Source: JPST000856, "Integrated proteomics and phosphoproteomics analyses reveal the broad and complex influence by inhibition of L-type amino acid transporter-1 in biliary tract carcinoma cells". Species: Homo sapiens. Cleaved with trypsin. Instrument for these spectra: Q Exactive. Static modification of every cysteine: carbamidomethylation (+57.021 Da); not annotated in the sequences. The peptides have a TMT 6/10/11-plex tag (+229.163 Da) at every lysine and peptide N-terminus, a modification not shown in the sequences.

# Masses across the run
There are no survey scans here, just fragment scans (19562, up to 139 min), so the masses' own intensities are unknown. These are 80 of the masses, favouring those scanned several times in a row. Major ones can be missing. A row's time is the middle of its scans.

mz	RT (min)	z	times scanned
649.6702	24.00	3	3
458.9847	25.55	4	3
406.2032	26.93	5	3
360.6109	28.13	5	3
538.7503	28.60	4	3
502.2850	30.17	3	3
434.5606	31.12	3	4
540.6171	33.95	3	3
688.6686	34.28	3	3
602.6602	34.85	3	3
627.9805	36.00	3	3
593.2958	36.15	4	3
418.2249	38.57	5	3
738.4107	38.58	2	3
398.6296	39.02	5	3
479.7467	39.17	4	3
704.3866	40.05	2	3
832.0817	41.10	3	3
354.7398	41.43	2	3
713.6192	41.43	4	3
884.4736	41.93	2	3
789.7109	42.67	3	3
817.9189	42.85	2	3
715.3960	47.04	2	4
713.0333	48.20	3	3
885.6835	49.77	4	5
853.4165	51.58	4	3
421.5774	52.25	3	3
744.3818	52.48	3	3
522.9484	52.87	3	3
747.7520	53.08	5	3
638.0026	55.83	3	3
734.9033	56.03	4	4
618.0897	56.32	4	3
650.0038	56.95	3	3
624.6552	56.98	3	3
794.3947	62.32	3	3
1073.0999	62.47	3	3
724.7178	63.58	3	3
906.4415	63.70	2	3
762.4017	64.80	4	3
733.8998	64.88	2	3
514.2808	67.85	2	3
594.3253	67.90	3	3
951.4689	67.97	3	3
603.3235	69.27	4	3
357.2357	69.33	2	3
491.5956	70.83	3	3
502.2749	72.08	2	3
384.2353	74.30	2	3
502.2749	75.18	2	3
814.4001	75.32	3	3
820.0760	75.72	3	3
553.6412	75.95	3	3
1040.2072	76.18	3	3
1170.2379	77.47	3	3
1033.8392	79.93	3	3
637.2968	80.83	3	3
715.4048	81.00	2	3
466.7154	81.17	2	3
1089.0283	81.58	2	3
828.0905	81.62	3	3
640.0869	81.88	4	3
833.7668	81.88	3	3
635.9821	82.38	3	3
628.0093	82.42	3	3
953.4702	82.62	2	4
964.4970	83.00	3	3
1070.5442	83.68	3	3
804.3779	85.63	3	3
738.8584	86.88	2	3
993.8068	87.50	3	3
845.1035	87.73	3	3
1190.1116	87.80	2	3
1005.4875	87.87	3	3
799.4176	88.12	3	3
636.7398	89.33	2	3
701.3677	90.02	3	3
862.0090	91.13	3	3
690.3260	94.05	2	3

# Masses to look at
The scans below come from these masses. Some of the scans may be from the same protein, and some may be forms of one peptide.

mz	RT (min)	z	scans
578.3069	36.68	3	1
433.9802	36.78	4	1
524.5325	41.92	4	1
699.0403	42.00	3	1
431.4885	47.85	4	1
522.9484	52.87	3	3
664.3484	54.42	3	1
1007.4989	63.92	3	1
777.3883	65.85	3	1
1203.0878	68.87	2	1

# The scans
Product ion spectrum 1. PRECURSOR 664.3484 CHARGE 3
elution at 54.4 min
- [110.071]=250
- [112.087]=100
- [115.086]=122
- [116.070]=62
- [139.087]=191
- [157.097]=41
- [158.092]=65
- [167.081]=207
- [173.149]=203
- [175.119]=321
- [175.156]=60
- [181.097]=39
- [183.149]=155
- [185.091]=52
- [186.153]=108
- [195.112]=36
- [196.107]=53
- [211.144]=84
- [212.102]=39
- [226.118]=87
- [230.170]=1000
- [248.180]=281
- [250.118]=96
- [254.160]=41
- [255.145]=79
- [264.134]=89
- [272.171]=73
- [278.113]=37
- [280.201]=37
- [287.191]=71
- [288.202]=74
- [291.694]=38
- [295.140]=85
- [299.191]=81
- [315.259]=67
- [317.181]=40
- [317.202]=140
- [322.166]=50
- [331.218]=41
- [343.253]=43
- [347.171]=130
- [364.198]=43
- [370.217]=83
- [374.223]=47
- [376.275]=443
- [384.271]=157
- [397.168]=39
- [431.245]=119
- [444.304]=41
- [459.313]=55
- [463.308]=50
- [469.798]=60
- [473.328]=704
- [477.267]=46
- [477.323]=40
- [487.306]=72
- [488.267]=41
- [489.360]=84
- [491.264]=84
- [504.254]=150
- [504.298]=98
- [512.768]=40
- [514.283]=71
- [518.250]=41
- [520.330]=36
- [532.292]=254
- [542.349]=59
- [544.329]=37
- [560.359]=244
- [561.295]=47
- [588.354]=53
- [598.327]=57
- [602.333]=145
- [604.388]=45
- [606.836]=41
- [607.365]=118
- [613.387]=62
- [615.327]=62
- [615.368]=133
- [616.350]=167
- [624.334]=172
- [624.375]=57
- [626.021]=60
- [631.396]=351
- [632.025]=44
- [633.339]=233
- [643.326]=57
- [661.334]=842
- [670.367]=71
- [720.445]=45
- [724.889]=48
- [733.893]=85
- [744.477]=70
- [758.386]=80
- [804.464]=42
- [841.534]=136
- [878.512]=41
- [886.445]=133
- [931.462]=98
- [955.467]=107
Identified fragments: y(1) +K (376.275) | y(2) +P (473.328) | y(3) +S (560.359) | y(4) +A (631.396) | y(5) +I (744.477) | y(6) +P (841.534) | y(7)++ +P (469.798) | b(1) +S (317.202) | b(2) +N (431.245) | b(3) +T (532.292) | b(4) +E (661.334) | b(5) +P (758.386) | b(6) +Q (886.445) | y(3)-H2O (542.349) | y(3)-NH3++ (272.171) | y(4)-H2O (613.387) | b(3)-H2O (514.283) | b(4)-H2O (643.326) | b(7)-H3PO4 (955.467) | a(3) (504.298) | a(4) (633.339) | intact tag (230.170)
Peptide candidates:
* SNTEPQS[Phospho]PPIASPK (0.99)

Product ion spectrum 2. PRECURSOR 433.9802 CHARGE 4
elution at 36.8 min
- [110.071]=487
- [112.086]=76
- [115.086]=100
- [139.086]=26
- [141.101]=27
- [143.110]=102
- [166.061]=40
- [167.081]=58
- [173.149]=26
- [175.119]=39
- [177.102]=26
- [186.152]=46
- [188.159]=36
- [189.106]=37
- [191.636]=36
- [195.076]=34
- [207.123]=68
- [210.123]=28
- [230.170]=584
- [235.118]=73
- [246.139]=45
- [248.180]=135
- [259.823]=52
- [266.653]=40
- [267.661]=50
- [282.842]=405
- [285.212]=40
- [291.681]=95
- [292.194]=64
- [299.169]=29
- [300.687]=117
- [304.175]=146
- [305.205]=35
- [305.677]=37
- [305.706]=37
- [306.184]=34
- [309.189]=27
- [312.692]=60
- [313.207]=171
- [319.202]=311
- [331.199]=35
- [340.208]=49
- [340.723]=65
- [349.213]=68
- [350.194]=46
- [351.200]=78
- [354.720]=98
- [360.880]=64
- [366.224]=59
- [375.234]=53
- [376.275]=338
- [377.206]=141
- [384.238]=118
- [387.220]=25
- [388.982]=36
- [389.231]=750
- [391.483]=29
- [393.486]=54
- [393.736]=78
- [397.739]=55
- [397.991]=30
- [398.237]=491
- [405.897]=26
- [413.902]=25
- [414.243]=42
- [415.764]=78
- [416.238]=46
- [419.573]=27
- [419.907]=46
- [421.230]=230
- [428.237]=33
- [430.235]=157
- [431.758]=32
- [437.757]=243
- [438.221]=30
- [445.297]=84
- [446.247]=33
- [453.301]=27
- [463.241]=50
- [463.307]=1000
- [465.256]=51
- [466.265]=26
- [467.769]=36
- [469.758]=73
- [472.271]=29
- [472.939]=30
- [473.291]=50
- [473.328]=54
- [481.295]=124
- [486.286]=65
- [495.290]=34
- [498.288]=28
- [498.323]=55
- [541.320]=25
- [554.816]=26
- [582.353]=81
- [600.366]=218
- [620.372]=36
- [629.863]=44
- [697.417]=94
Identified fragments: y(1) +K (376.275) | y(2) +S (463.307) | y(3) +H (600.366) | y(3)++ (300.687) | y(4) +P (697.417) | y(4)++ (349.213) | y(5)++ +P (397.739) | b(1) +M[Oxidation] (377.206) | b(4)++ +PAR (351.200) | y(2)-H2O (445.297) | y(3)-H2O (582.353) | y(3)-H2O++ (291.681) | y(4)-H2O++ (340.208) | y(7)-H3PO4++ (467.769) | y(10)-H3PO4++ (629.863) | b(3)-CH4SO (481.295) | b(6)-H3PO4++ (421.230) | b(7)-H3PO4++ (469.758) | internal-PH-CO (207.123) | internal-PH (235.118) | immonium H (110.071) | immonium R-NH3 (112.086) | intact tag (230.170)
Peptide candidates:
* M[Oxidation]PARAS[Phospho]PPHSK (0.99)

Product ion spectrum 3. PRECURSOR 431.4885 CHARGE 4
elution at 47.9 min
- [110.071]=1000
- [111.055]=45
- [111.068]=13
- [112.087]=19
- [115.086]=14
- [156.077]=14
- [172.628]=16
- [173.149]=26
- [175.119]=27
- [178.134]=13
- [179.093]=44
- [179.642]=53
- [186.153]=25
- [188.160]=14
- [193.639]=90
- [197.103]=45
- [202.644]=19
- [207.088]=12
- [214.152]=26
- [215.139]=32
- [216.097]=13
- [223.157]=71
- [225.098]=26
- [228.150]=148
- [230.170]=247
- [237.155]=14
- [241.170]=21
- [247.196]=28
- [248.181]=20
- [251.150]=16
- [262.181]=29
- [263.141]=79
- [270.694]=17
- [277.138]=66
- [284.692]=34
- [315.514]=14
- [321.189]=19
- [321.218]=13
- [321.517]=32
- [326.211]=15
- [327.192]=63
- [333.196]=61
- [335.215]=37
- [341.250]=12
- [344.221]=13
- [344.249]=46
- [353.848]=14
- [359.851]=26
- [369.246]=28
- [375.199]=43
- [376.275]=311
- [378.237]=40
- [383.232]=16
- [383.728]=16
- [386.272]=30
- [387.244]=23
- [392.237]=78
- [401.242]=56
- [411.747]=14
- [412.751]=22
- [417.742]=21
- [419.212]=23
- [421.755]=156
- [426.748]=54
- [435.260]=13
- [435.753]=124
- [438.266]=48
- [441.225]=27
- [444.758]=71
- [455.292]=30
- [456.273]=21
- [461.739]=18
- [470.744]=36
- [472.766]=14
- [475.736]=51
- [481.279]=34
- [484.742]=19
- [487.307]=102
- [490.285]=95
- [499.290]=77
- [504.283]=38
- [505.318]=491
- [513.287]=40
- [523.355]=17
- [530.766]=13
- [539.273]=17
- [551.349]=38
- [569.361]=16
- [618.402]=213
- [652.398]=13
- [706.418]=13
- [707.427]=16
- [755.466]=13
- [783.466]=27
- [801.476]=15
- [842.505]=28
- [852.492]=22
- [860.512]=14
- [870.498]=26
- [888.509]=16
Identified fragments: y(1) +K (376.275) | y(2) +E (505.318) | y(3) +L (618.402) | y(4) +H (755.466) | y(4)++ (378.237) | y(5) +S (842.505) | y(5)++ (421.755) | b(1) +R (386.272) | b(1)++ (193.639) | b(2)++ +S[Phospho] (277.138) | b(5)++ +LTN (441.225) | b(6)++ +S (484.742) | y(2)-H2O (487.307) | y(5)-H2O++ (412.751) | b(2)-H3PO4 (455.292) | b(2)-H3PO4++ (228.150) | b(3)-H3PO4++ (284.692) | b(4)-H3PO4++ (335.215) | b(4)-H2O++ (375.199) | b(5)-H3PO4 (783.466) | b(5)-H3PO4++ (392.237) | b(6)-H3PO4 (870.498) | b(6)-H3PO4++ (435.753) | b(6)-H2O++ (475.736) | b(7)-H3PO4++ (504.283) | internal-SH-CO (197.103) | internal-SH-H2O (207.088) | internal-LT (215.139) | internal-TN (216.097) | internal-HL-CO (223.157) | internal-SH (225.098) | internal-HL (251.150) | immonium H (110.071) | immonium R-NH3 (112.087) | intact tag (230.170)
Peptide candidates:
* RS[Phospho]LTNSHLEK (0.95)

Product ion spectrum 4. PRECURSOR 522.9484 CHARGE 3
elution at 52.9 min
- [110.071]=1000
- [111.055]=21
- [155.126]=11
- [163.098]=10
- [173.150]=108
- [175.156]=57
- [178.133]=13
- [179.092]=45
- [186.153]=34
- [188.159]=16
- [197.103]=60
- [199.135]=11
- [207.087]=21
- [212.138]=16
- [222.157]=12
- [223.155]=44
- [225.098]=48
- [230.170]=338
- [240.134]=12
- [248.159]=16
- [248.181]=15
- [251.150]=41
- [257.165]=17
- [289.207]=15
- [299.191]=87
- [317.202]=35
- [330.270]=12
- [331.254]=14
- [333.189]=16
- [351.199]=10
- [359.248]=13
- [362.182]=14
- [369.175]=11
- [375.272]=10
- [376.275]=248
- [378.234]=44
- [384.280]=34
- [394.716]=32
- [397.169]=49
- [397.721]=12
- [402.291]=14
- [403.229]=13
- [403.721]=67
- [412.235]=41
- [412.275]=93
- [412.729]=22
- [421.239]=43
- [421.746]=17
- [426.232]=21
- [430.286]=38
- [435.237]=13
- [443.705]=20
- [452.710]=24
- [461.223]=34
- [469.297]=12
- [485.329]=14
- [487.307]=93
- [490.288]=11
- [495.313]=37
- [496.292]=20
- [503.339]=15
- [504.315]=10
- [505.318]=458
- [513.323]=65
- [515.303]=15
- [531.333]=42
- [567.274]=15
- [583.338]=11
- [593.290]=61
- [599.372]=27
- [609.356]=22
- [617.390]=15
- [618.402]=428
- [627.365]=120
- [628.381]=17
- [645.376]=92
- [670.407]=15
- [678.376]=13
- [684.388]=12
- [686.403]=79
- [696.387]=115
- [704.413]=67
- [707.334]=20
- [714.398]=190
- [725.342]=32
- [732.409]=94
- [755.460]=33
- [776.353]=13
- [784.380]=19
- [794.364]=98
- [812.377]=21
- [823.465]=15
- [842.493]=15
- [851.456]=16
Relative to scan 3, the neutral mass is about 156.10 Da lighter. Recurring here: that scan's y(1), y(2), y(3), y(4), y(4)++, y(5) and y(5)++.
Identified fragments: y(1) +K (376.275) | y(2) +E (505.318) | y(3) +L (618.402) | y(4) +H (755.460) | y(4)++ (378.234) | y(5) +S (842.493) | y(5)++ (421.746) | b(1) +S[Phospho] (397.169) | b(4) +LTN (725.342) | b(5) +S (812.377) | y(1)-NH3 (359.248) | y(2)-H2O (487.307) | b(2)-H3PO4 (412.275) | b(3)-H3PO4 (513.323) | b(3)-H2O (593.290) | b(4)-H3PO4 (627.365) | b(4)-H2O (707.334) | b(5)-H3PO4 (714.398) | b(5)-H2O (794.364) | b(6)-H3PO4 (851.456) | b(6)-H3PO4++ (426.232) | a(1) (369.175) | a(5) (784.380) | precursor-H3PO4+++ (490.288) | internal-SH-CO (197.103) | internal-SH-H2O (207.087) | internal-HL-CO (223.155) | internal-SH (225.098) | internal-HL (251.150) | immonium H (110.071) | intact tag (230.170)
Peptide candidates:
* S[Phospho]LTNSHLEK (0.90)
* SLT[Phospho]NSHLEK (0.10)

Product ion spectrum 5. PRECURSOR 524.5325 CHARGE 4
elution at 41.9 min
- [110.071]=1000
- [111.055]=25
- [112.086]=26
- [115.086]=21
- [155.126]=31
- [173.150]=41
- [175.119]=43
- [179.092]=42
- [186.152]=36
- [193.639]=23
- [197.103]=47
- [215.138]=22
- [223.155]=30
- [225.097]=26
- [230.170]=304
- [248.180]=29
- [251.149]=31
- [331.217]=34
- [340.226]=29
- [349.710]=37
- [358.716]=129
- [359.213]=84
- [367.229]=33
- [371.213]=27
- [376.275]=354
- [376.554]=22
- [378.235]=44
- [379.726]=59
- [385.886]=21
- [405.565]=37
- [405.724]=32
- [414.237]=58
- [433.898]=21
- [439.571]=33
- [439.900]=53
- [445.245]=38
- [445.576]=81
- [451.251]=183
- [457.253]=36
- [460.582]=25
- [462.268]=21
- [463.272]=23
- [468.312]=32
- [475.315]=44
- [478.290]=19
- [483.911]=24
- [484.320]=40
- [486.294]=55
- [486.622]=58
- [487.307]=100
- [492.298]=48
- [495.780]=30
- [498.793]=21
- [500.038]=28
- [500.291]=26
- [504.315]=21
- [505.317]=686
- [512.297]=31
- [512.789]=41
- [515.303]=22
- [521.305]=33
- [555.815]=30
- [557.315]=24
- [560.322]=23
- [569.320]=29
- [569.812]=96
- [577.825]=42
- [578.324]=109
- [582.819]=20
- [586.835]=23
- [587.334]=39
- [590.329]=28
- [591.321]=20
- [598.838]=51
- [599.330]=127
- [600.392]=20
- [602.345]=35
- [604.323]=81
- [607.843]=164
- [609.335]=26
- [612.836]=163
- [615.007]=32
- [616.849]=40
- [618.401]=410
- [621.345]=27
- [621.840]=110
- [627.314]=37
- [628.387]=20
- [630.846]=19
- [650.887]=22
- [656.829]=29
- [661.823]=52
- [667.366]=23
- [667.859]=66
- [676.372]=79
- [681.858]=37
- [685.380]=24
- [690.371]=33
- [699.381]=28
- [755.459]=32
Compared with scan 3, the neutral mass is about 372.18 Da heavier. Shared peaks include scan 3's y(1), y(2), y(3), y(4) and y(4)++. Shifted by that mass, divided by the ion's charge: that scan's b(1)++ to 379.726 (b(4)++ here), b(5)++ to 627.314 (b(8)++ here).
Identified fragments: y(1) +K (376.275) | y(2) +E (505.317) | y(3) +L (618.401) | y(4) +H (755.459) | y(4)++ (378.235) | b(1) +E (359.213) | b(3) +SR (602.345) | b(4)++ +R (379.726) | b(8)++ (627.314) | y(2)-H2O (487.307) | y(3)-H2O (600.392) | b(4)-NH3++ (371.213) | b(5)-H3PO4++ (414.237) | b(7)-H3PO4++ (521.305) | b(8)-H3PO4++ (578.324) | b(9)-H3PO4++ (621.840) | b(9)-H2O++ (661.823) | b(10)-H3PO4++ (690.371) | a(1) (331.217) | precursor-H3PO4++++ (500.038) | internal-SH-CO (197.103) | internal-LT (215.138) | internal-HL-CO (223.155) | internal-SH (225.097) | internal-HL (251.149) | immonium H (110.071) | immonium R-NH3 (112.086) | intact tag (230.170) | precursor-H3PO4++++ isotope (500.291)
Peptide candidates:
* ESRRS[Phospho]LTNSHLEK (0.90)

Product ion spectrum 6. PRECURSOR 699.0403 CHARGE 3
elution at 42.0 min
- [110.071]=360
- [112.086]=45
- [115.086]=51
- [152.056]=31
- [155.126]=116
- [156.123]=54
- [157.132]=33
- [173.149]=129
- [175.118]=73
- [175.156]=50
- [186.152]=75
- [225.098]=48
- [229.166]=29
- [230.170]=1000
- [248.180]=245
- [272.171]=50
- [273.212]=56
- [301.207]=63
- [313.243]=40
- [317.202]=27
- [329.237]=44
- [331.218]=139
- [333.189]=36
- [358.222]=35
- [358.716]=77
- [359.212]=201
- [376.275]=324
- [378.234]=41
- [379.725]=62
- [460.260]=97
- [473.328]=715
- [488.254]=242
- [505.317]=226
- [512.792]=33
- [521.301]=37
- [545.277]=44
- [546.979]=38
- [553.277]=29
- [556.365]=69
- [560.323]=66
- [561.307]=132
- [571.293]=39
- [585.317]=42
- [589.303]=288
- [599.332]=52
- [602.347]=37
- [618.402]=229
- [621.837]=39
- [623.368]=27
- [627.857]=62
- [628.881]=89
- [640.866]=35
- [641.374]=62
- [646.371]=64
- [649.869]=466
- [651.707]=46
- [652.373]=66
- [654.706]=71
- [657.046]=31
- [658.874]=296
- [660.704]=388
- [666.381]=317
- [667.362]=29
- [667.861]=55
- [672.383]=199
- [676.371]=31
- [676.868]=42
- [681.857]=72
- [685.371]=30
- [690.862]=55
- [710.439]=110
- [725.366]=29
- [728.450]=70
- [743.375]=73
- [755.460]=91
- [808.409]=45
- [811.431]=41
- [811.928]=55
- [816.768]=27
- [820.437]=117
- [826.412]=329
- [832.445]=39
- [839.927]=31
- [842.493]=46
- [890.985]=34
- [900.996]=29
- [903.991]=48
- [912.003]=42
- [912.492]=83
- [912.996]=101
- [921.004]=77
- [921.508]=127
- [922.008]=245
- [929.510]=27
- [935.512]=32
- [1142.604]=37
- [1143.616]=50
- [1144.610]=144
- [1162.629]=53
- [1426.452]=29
The same neutral mass as scan 5, at another charge and at about the same time. The peaks in common include that scan's b(1), b(3), b(4)++, y(1), y(2), y(3), y(4) and y(4)++.
Identified fragments: y(1) +K (376.275) | y(2) +E (505.317) | y(3) +L (618.402) | y(4) +H (755.460) | y(4)++ (378.234) | y(5) +S (842.493) | b(1) +E (359.212) | b(3) +SR (602.347) | b(4)++ +R (379.725) | b(3)-NH3 (585.317) | b(7)-H3PO4++ (521.301) | b(9)-H3PO4++ (621.837) | b(12)-H3PO4++ (811.431) | a(1) (331.218) | precursor-H3PO4+++ (666.381) | immonium H (110.071) | immonium R-NH3 (112.086) | intact tag (230.170) | b(12)-H3PO4++ isotope (811.928)
Peptide candidates:
* ESRRS[Phospho]LTNSHLEK (0.55)
* ESRRSLT[Phospho]NSHLEK (0.40)

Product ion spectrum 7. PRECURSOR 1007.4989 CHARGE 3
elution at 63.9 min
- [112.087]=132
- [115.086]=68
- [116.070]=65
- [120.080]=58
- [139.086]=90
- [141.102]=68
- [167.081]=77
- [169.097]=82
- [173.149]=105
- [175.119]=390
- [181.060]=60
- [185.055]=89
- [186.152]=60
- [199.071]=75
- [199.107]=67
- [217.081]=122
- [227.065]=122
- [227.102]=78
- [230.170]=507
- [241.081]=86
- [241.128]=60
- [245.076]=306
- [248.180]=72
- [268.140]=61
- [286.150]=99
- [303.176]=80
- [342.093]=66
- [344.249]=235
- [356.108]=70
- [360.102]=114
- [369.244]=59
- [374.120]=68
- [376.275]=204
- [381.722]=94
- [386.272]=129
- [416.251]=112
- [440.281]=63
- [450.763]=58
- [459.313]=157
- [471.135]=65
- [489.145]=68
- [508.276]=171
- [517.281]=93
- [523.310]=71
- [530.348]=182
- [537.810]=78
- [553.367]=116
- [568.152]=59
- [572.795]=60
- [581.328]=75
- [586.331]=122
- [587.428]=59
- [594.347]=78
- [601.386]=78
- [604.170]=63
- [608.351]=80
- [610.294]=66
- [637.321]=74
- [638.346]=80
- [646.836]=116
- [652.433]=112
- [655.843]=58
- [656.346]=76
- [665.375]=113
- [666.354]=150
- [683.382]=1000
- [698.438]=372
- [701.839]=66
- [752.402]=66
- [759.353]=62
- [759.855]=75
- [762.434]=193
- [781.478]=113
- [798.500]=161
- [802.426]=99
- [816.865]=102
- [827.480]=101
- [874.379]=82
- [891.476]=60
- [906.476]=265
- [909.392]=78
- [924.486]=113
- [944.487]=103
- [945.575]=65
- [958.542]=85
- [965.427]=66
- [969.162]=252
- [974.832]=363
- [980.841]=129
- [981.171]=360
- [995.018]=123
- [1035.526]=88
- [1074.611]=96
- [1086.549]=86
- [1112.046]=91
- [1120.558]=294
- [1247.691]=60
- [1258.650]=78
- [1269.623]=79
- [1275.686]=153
Identified fragments: y(1) +R (175.119) | y(2) +Q (303.176) | y(5) +PSV (586.331) | y(6) +P (683.382) | b(1) +R (386.272) | b(5) (798.500) | b(6) +F (945.575) | b(7) +E (1074.611) | b(7)++ (537.810) | b(8)++ +S (581.328) | b(9) +N (1275.686) | b(9)++ (638.346) | b(14)++ (944.487) | y(2)-NH3 (286.150) | y(6)-H2O (665.375) | y(6)-NH3 (666.354) | y(7)-H3PO4 (752.402) | y(9)-H3PO4 (906.476) | y(10)-H3PO4 (1035.526) | y(12)-H3PO4++ (646.836) | y(17)-NH3++ (965.427) | b(2)-NH3 (440.281) | b(3)-NH3 (553.367) | b(4)-NH3 (652.433) | b(5)-NH3 (781.478) | b(9)-NH3 (1258.650) | b(18)-H3PO4++ (1120.558) | a(9) (1247.691) | precursor-H3PO4+++ (974.832) | immonium R-NH3 (112.087) | immonium F (120.080) | intact tag (230.170)
Peptide candidates:
* RALVEFESNPEETREPGS[Phospho]PPSVQR (0.99)

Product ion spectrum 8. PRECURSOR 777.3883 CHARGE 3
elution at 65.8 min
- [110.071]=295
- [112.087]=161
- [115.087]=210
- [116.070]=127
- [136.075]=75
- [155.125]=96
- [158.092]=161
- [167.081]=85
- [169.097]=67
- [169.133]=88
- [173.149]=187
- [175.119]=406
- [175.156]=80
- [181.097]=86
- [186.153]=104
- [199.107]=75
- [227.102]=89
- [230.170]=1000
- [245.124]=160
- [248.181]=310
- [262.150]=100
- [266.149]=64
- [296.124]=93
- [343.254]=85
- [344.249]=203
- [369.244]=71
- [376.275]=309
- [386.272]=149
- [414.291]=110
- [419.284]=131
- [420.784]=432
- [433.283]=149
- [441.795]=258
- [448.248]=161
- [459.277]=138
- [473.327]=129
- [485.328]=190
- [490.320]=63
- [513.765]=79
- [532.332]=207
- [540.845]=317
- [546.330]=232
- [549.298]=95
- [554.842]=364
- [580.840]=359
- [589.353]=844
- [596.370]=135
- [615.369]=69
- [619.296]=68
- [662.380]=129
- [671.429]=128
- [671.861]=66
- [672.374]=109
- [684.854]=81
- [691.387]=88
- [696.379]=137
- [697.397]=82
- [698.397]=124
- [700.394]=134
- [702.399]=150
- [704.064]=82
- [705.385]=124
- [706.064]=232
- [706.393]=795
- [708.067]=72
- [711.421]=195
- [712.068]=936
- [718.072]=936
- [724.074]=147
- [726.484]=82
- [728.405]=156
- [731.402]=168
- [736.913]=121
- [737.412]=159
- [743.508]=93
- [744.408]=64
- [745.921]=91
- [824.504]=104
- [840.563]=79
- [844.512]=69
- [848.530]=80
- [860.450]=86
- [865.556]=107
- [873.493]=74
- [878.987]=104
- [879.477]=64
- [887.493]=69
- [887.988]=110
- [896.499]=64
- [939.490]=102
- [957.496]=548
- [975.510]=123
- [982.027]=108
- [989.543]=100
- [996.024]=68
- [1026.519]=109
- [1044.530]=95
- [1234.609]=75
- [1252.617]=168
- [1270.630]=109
Identified fragments: y(1) +R (175.119) | y(2) +S (262.150) | y(4) +SV (448.248) | y(5) +T (549.298) | y(6) +L (662.380) | b(1) +R (386.272) | b(5) (726.484) | b(6)++ +R (441.795) | b(7)++ +P (490.320) | b(8)++ +E (554.842) | y(1)-NH3 (158.092) | y(2)-NH3 (245.124) | y(5)-H2O++ (266.149) | y(7)-H3PO4 (731.402) | y(8)-H3PO4 (860.450) | y(9)-H3PO4 (957.496) | b(4)-NH3 (596.370) | b(6)-NH3 (865.556) | b(6)-NH3++ (433.283) | b(8)-NH3++ (546.330) | b(9)-H3PO4++ (589.353) | b(11)-H3PO4++ (702.399) | immonium R-NH3 (112.087) | intact tag (230.170)
Peptide candidates:
* RLGGLRPES[Phospho]PES[Phospho]LTSVSR (0.90)
* RLGGLRPES[Phospho]PESLT[Phospho]SVSR (0.05)

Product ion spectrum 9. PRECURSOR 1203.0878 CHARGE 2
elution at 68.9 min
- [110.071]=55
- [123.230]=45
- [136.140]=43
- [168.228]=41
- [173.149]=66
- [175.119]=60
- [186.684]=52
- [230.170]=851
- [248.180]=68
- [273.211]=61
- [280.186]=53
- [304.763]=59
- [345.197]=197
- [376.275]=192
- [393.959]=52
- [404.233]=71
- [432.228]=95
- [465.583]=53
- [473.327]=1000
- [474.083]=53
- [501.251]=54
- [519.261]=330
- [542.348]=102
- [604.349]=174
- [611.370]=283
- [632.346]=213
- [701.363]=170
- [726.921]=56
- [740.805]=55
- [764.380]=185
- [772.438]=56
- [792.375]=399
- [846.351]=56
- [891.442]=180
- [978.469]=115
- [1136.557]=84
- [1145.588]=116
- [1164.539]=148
Identified fragments: y(1) +K (376.275) | y(2) +P (473.327) | b(1) +D (345.197) | b(2) +S (432.228) | b(3) +S (519.261) | b(4) +L (632.346) | b(5) +C (792.375) | b(6) +V (891.442) | b(7) +S (978.469) | b(9) +GE (1164.539) | y(3)-H3PO4 (542.348) | b(3)-H2O (501.251) | a(2) (404.233) | a(4) (604.349) | a(5) (764.380) | intact tag (230.170)
Peptide candidates:
* DSSLCVSGETLAAGTSS[Phospho]PK (0.95)

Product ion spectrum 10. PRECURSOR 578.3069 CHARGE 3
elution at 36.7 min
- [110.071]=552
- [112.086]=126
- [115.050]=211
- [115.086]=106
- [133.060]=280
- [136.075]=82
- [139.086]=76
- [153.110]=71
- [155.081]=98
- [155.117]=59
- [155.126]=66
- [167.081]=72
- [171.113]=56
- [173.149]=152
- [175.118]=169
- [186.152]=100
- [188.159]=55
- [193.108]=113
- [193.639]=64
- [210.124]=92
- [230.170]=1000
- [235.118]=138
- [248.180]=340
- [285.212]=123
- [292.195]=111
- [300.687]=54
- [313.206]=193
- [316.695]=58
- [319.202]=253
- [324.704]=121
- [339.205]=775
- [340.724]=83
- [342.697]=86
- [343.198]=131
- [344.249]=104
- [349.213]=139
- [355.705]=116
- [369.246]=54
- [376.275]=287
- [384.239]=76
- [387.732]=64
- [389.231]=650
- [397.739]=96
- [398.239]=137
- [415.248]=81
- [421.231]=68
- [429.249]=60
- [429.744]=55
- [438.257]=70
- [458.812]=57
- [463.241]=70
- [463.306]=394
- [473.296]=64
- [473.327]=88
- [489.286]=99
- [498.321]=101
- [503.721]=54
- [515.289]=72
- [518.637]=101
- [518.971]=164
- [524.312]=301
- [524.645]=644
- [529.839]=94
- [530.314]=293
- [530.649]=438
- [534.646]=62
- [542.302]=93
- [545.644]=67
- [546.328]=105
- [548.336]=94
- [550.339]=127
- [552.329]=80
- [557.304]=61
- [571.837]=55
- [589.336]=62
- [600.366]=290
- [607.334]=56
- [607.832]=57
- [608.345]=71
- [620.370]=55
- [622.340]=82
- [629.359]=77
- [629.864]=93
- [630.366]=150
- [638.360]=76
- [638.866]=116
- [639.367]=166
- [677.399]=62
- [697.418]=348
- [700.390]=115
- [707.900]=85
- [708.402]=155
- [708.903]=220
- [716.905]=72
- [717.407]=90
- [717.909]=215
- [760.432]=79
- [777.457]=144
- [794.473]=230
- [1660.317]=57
The same neutral mass as scan 2, in a different charge state and at about the same time. The peaks in common include scan 2's y(1), y(2), y(3), y(3)++, y(4), y(4)++ and y(5)++.
Identified fragments: y(1) +K (376.275) | y(2) +S (463.306) | y(3) +H (600.366) | y(3)++ (300.687) | y(4) +P (697.418) | y(4)++ (349.213) | y(5) +P (794.473) | y(5)++ (397.739) | y(10)-H3PO4++ (629.864) | b(6)-H3PO4++ (421.231) | precursor-H3PO4+++ (545.644) | immonium H (110.071) | immonium R-NH3 (112.086) | intact tag (230.170)
Peptide candidates:
* M[Oxidation]PARAS[Phospho]PPHSK (0.90)

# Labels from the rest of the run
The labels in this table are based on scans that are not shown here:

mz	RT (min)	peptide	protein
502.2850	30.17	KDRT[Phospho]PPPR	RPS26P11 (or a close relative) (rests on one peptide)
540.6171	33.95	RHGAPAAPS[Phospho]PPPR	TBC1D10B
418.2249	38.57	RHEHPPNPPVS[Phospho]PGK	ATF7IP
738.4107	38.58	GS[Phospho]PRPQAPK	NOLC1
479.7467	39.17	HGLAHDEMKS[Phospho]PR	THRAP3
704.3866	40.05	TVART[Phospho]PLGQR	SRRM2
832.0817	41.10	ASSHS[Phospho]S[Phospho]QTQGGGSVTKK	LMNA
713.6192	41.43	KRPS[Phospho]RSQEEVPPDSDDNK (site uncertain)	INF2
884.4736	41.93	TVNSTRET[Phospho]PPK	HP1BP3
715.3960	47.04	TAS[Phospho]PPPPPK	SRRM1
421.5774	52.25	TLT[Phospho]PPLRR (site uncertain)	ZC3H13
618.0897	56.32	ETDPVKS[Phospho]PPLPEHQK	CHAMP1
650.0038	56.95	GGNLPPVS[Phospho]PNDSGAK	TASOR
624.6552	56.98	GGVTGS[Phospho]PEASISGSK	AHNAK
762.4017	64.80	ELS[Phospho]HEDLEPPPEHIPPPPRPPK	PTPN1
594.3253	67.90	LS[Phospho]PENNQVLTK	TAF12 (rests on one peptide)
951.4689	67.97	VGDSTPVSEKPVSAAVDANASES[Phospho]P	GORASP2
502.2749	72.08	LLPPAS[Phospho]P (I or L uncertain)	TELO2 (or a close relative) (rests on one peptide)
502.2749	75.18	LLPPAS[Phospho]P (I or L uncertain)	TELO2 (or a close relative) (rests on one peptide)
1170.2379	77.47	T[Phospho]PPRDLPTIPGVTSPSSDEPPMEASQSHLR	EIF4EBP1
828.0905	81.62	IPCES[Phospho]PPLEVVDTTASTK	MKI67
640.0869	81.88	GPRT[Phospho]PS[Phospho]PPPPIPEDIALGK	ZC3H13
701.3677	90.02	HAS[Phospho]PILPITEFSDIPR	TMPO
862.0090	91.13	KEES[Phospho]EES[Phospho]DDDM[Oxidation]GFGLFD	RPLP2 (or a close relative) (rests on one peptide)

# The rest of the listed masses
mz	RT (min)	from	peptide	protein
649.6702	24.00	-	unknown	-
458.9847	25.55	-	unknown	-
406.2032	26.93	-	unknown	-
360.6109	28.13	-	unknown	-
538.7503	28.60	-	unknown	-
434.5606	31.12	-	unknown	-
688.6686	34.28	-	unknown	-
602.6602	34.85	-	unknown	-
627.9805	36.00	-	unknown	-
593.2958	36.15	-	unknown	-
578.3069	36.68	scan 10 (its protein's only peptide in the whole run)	M[Oxidation]PARAS[Phospho]PPHSK	FBRSL1 (rests on one peptide)
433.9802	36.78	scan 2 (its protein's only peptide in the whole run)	M[Oxidation]PARAS[Phospho]PPHSK	FBRSL1 (rests on one peptide)
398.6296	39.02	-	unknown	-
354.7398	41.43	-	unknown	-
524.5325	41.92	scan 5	ESRRS[Phospho]LTNSHLEK	SLC38A1
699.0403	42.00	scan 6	ESRRS[Phospho]LTNSHLEK (site uncertain)	SLC38A1
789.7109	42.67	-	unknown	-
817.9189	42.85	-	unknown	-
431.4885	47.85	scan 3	RS[Phospho]LTNSHLEK	SLC38A1
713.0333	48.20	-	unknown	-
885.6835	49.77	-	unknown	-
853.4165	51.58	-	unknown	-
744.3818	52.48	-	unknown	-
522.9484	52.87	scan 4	S[Phospho]LTNSHLEK (site uncertain)	SLC38A1
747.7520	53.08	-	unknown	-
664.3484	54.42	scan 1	SNTEPQS[Phospho]PPIASPK	TMF1
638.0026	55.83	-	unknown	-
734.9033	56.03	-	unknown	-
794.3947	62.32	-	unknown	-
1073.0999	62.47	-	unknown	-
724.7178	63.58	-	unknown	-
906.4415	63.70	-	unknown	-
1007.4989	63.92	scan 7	RALVEFESNPEETREPGS[Phospho]PPSVQR	CCDC86
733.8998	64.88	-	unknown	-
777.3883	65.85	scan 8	RLGGLRPES[Phospho]PES[Phospho]LTSVSR (site uncertain)	CCDC86
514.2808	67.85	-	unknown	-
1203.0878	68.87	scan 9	DSSLCVSGETLAAGTSS[Phospho]PK	TMF1
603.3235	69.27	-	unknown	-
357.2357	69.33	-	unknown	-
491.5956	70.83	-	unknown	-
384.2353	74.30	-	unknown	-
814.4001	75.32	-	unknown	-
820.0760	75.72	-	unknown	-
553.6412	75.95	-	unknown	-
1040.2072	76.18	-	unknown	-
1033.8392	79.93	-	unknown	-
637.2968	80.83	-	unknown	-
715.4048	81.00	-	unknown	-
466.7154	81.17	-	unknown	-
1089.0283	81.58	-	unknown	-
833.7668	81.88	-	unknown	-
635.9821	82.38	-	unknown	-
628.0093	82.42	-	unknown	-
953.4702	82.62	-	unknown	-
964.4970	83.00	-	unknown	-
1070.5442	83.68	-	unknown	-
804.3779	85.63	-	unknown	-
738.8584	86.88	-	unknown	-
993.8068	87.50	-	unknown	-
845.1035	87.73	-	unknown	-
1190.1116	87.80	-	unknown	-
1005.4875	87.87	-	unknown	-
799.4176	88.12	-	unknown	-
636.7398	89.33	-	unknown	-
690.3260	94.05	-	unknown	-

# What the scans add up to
- Scans 1 and 9: 2 peptides of TATA element modulatory factor (TMF1, P82094). These scans cover residues 66-79 and 154-172 of its 1093 residues.
- Scans 3, 4, 5 and 6: 3 peptides of Sodium-coupled neutral amino acid symporter 1 (SLC38A1, Q9H2H9). These scans cover residues 48-60 of its 487 residues.
- Scans 7 and 8: 2 peptides of Coiled-coil domain-containing protein 86 (CCDC86, Q9H6F5). These scans cover residues 10-27 and 30-53 of its 360 residues.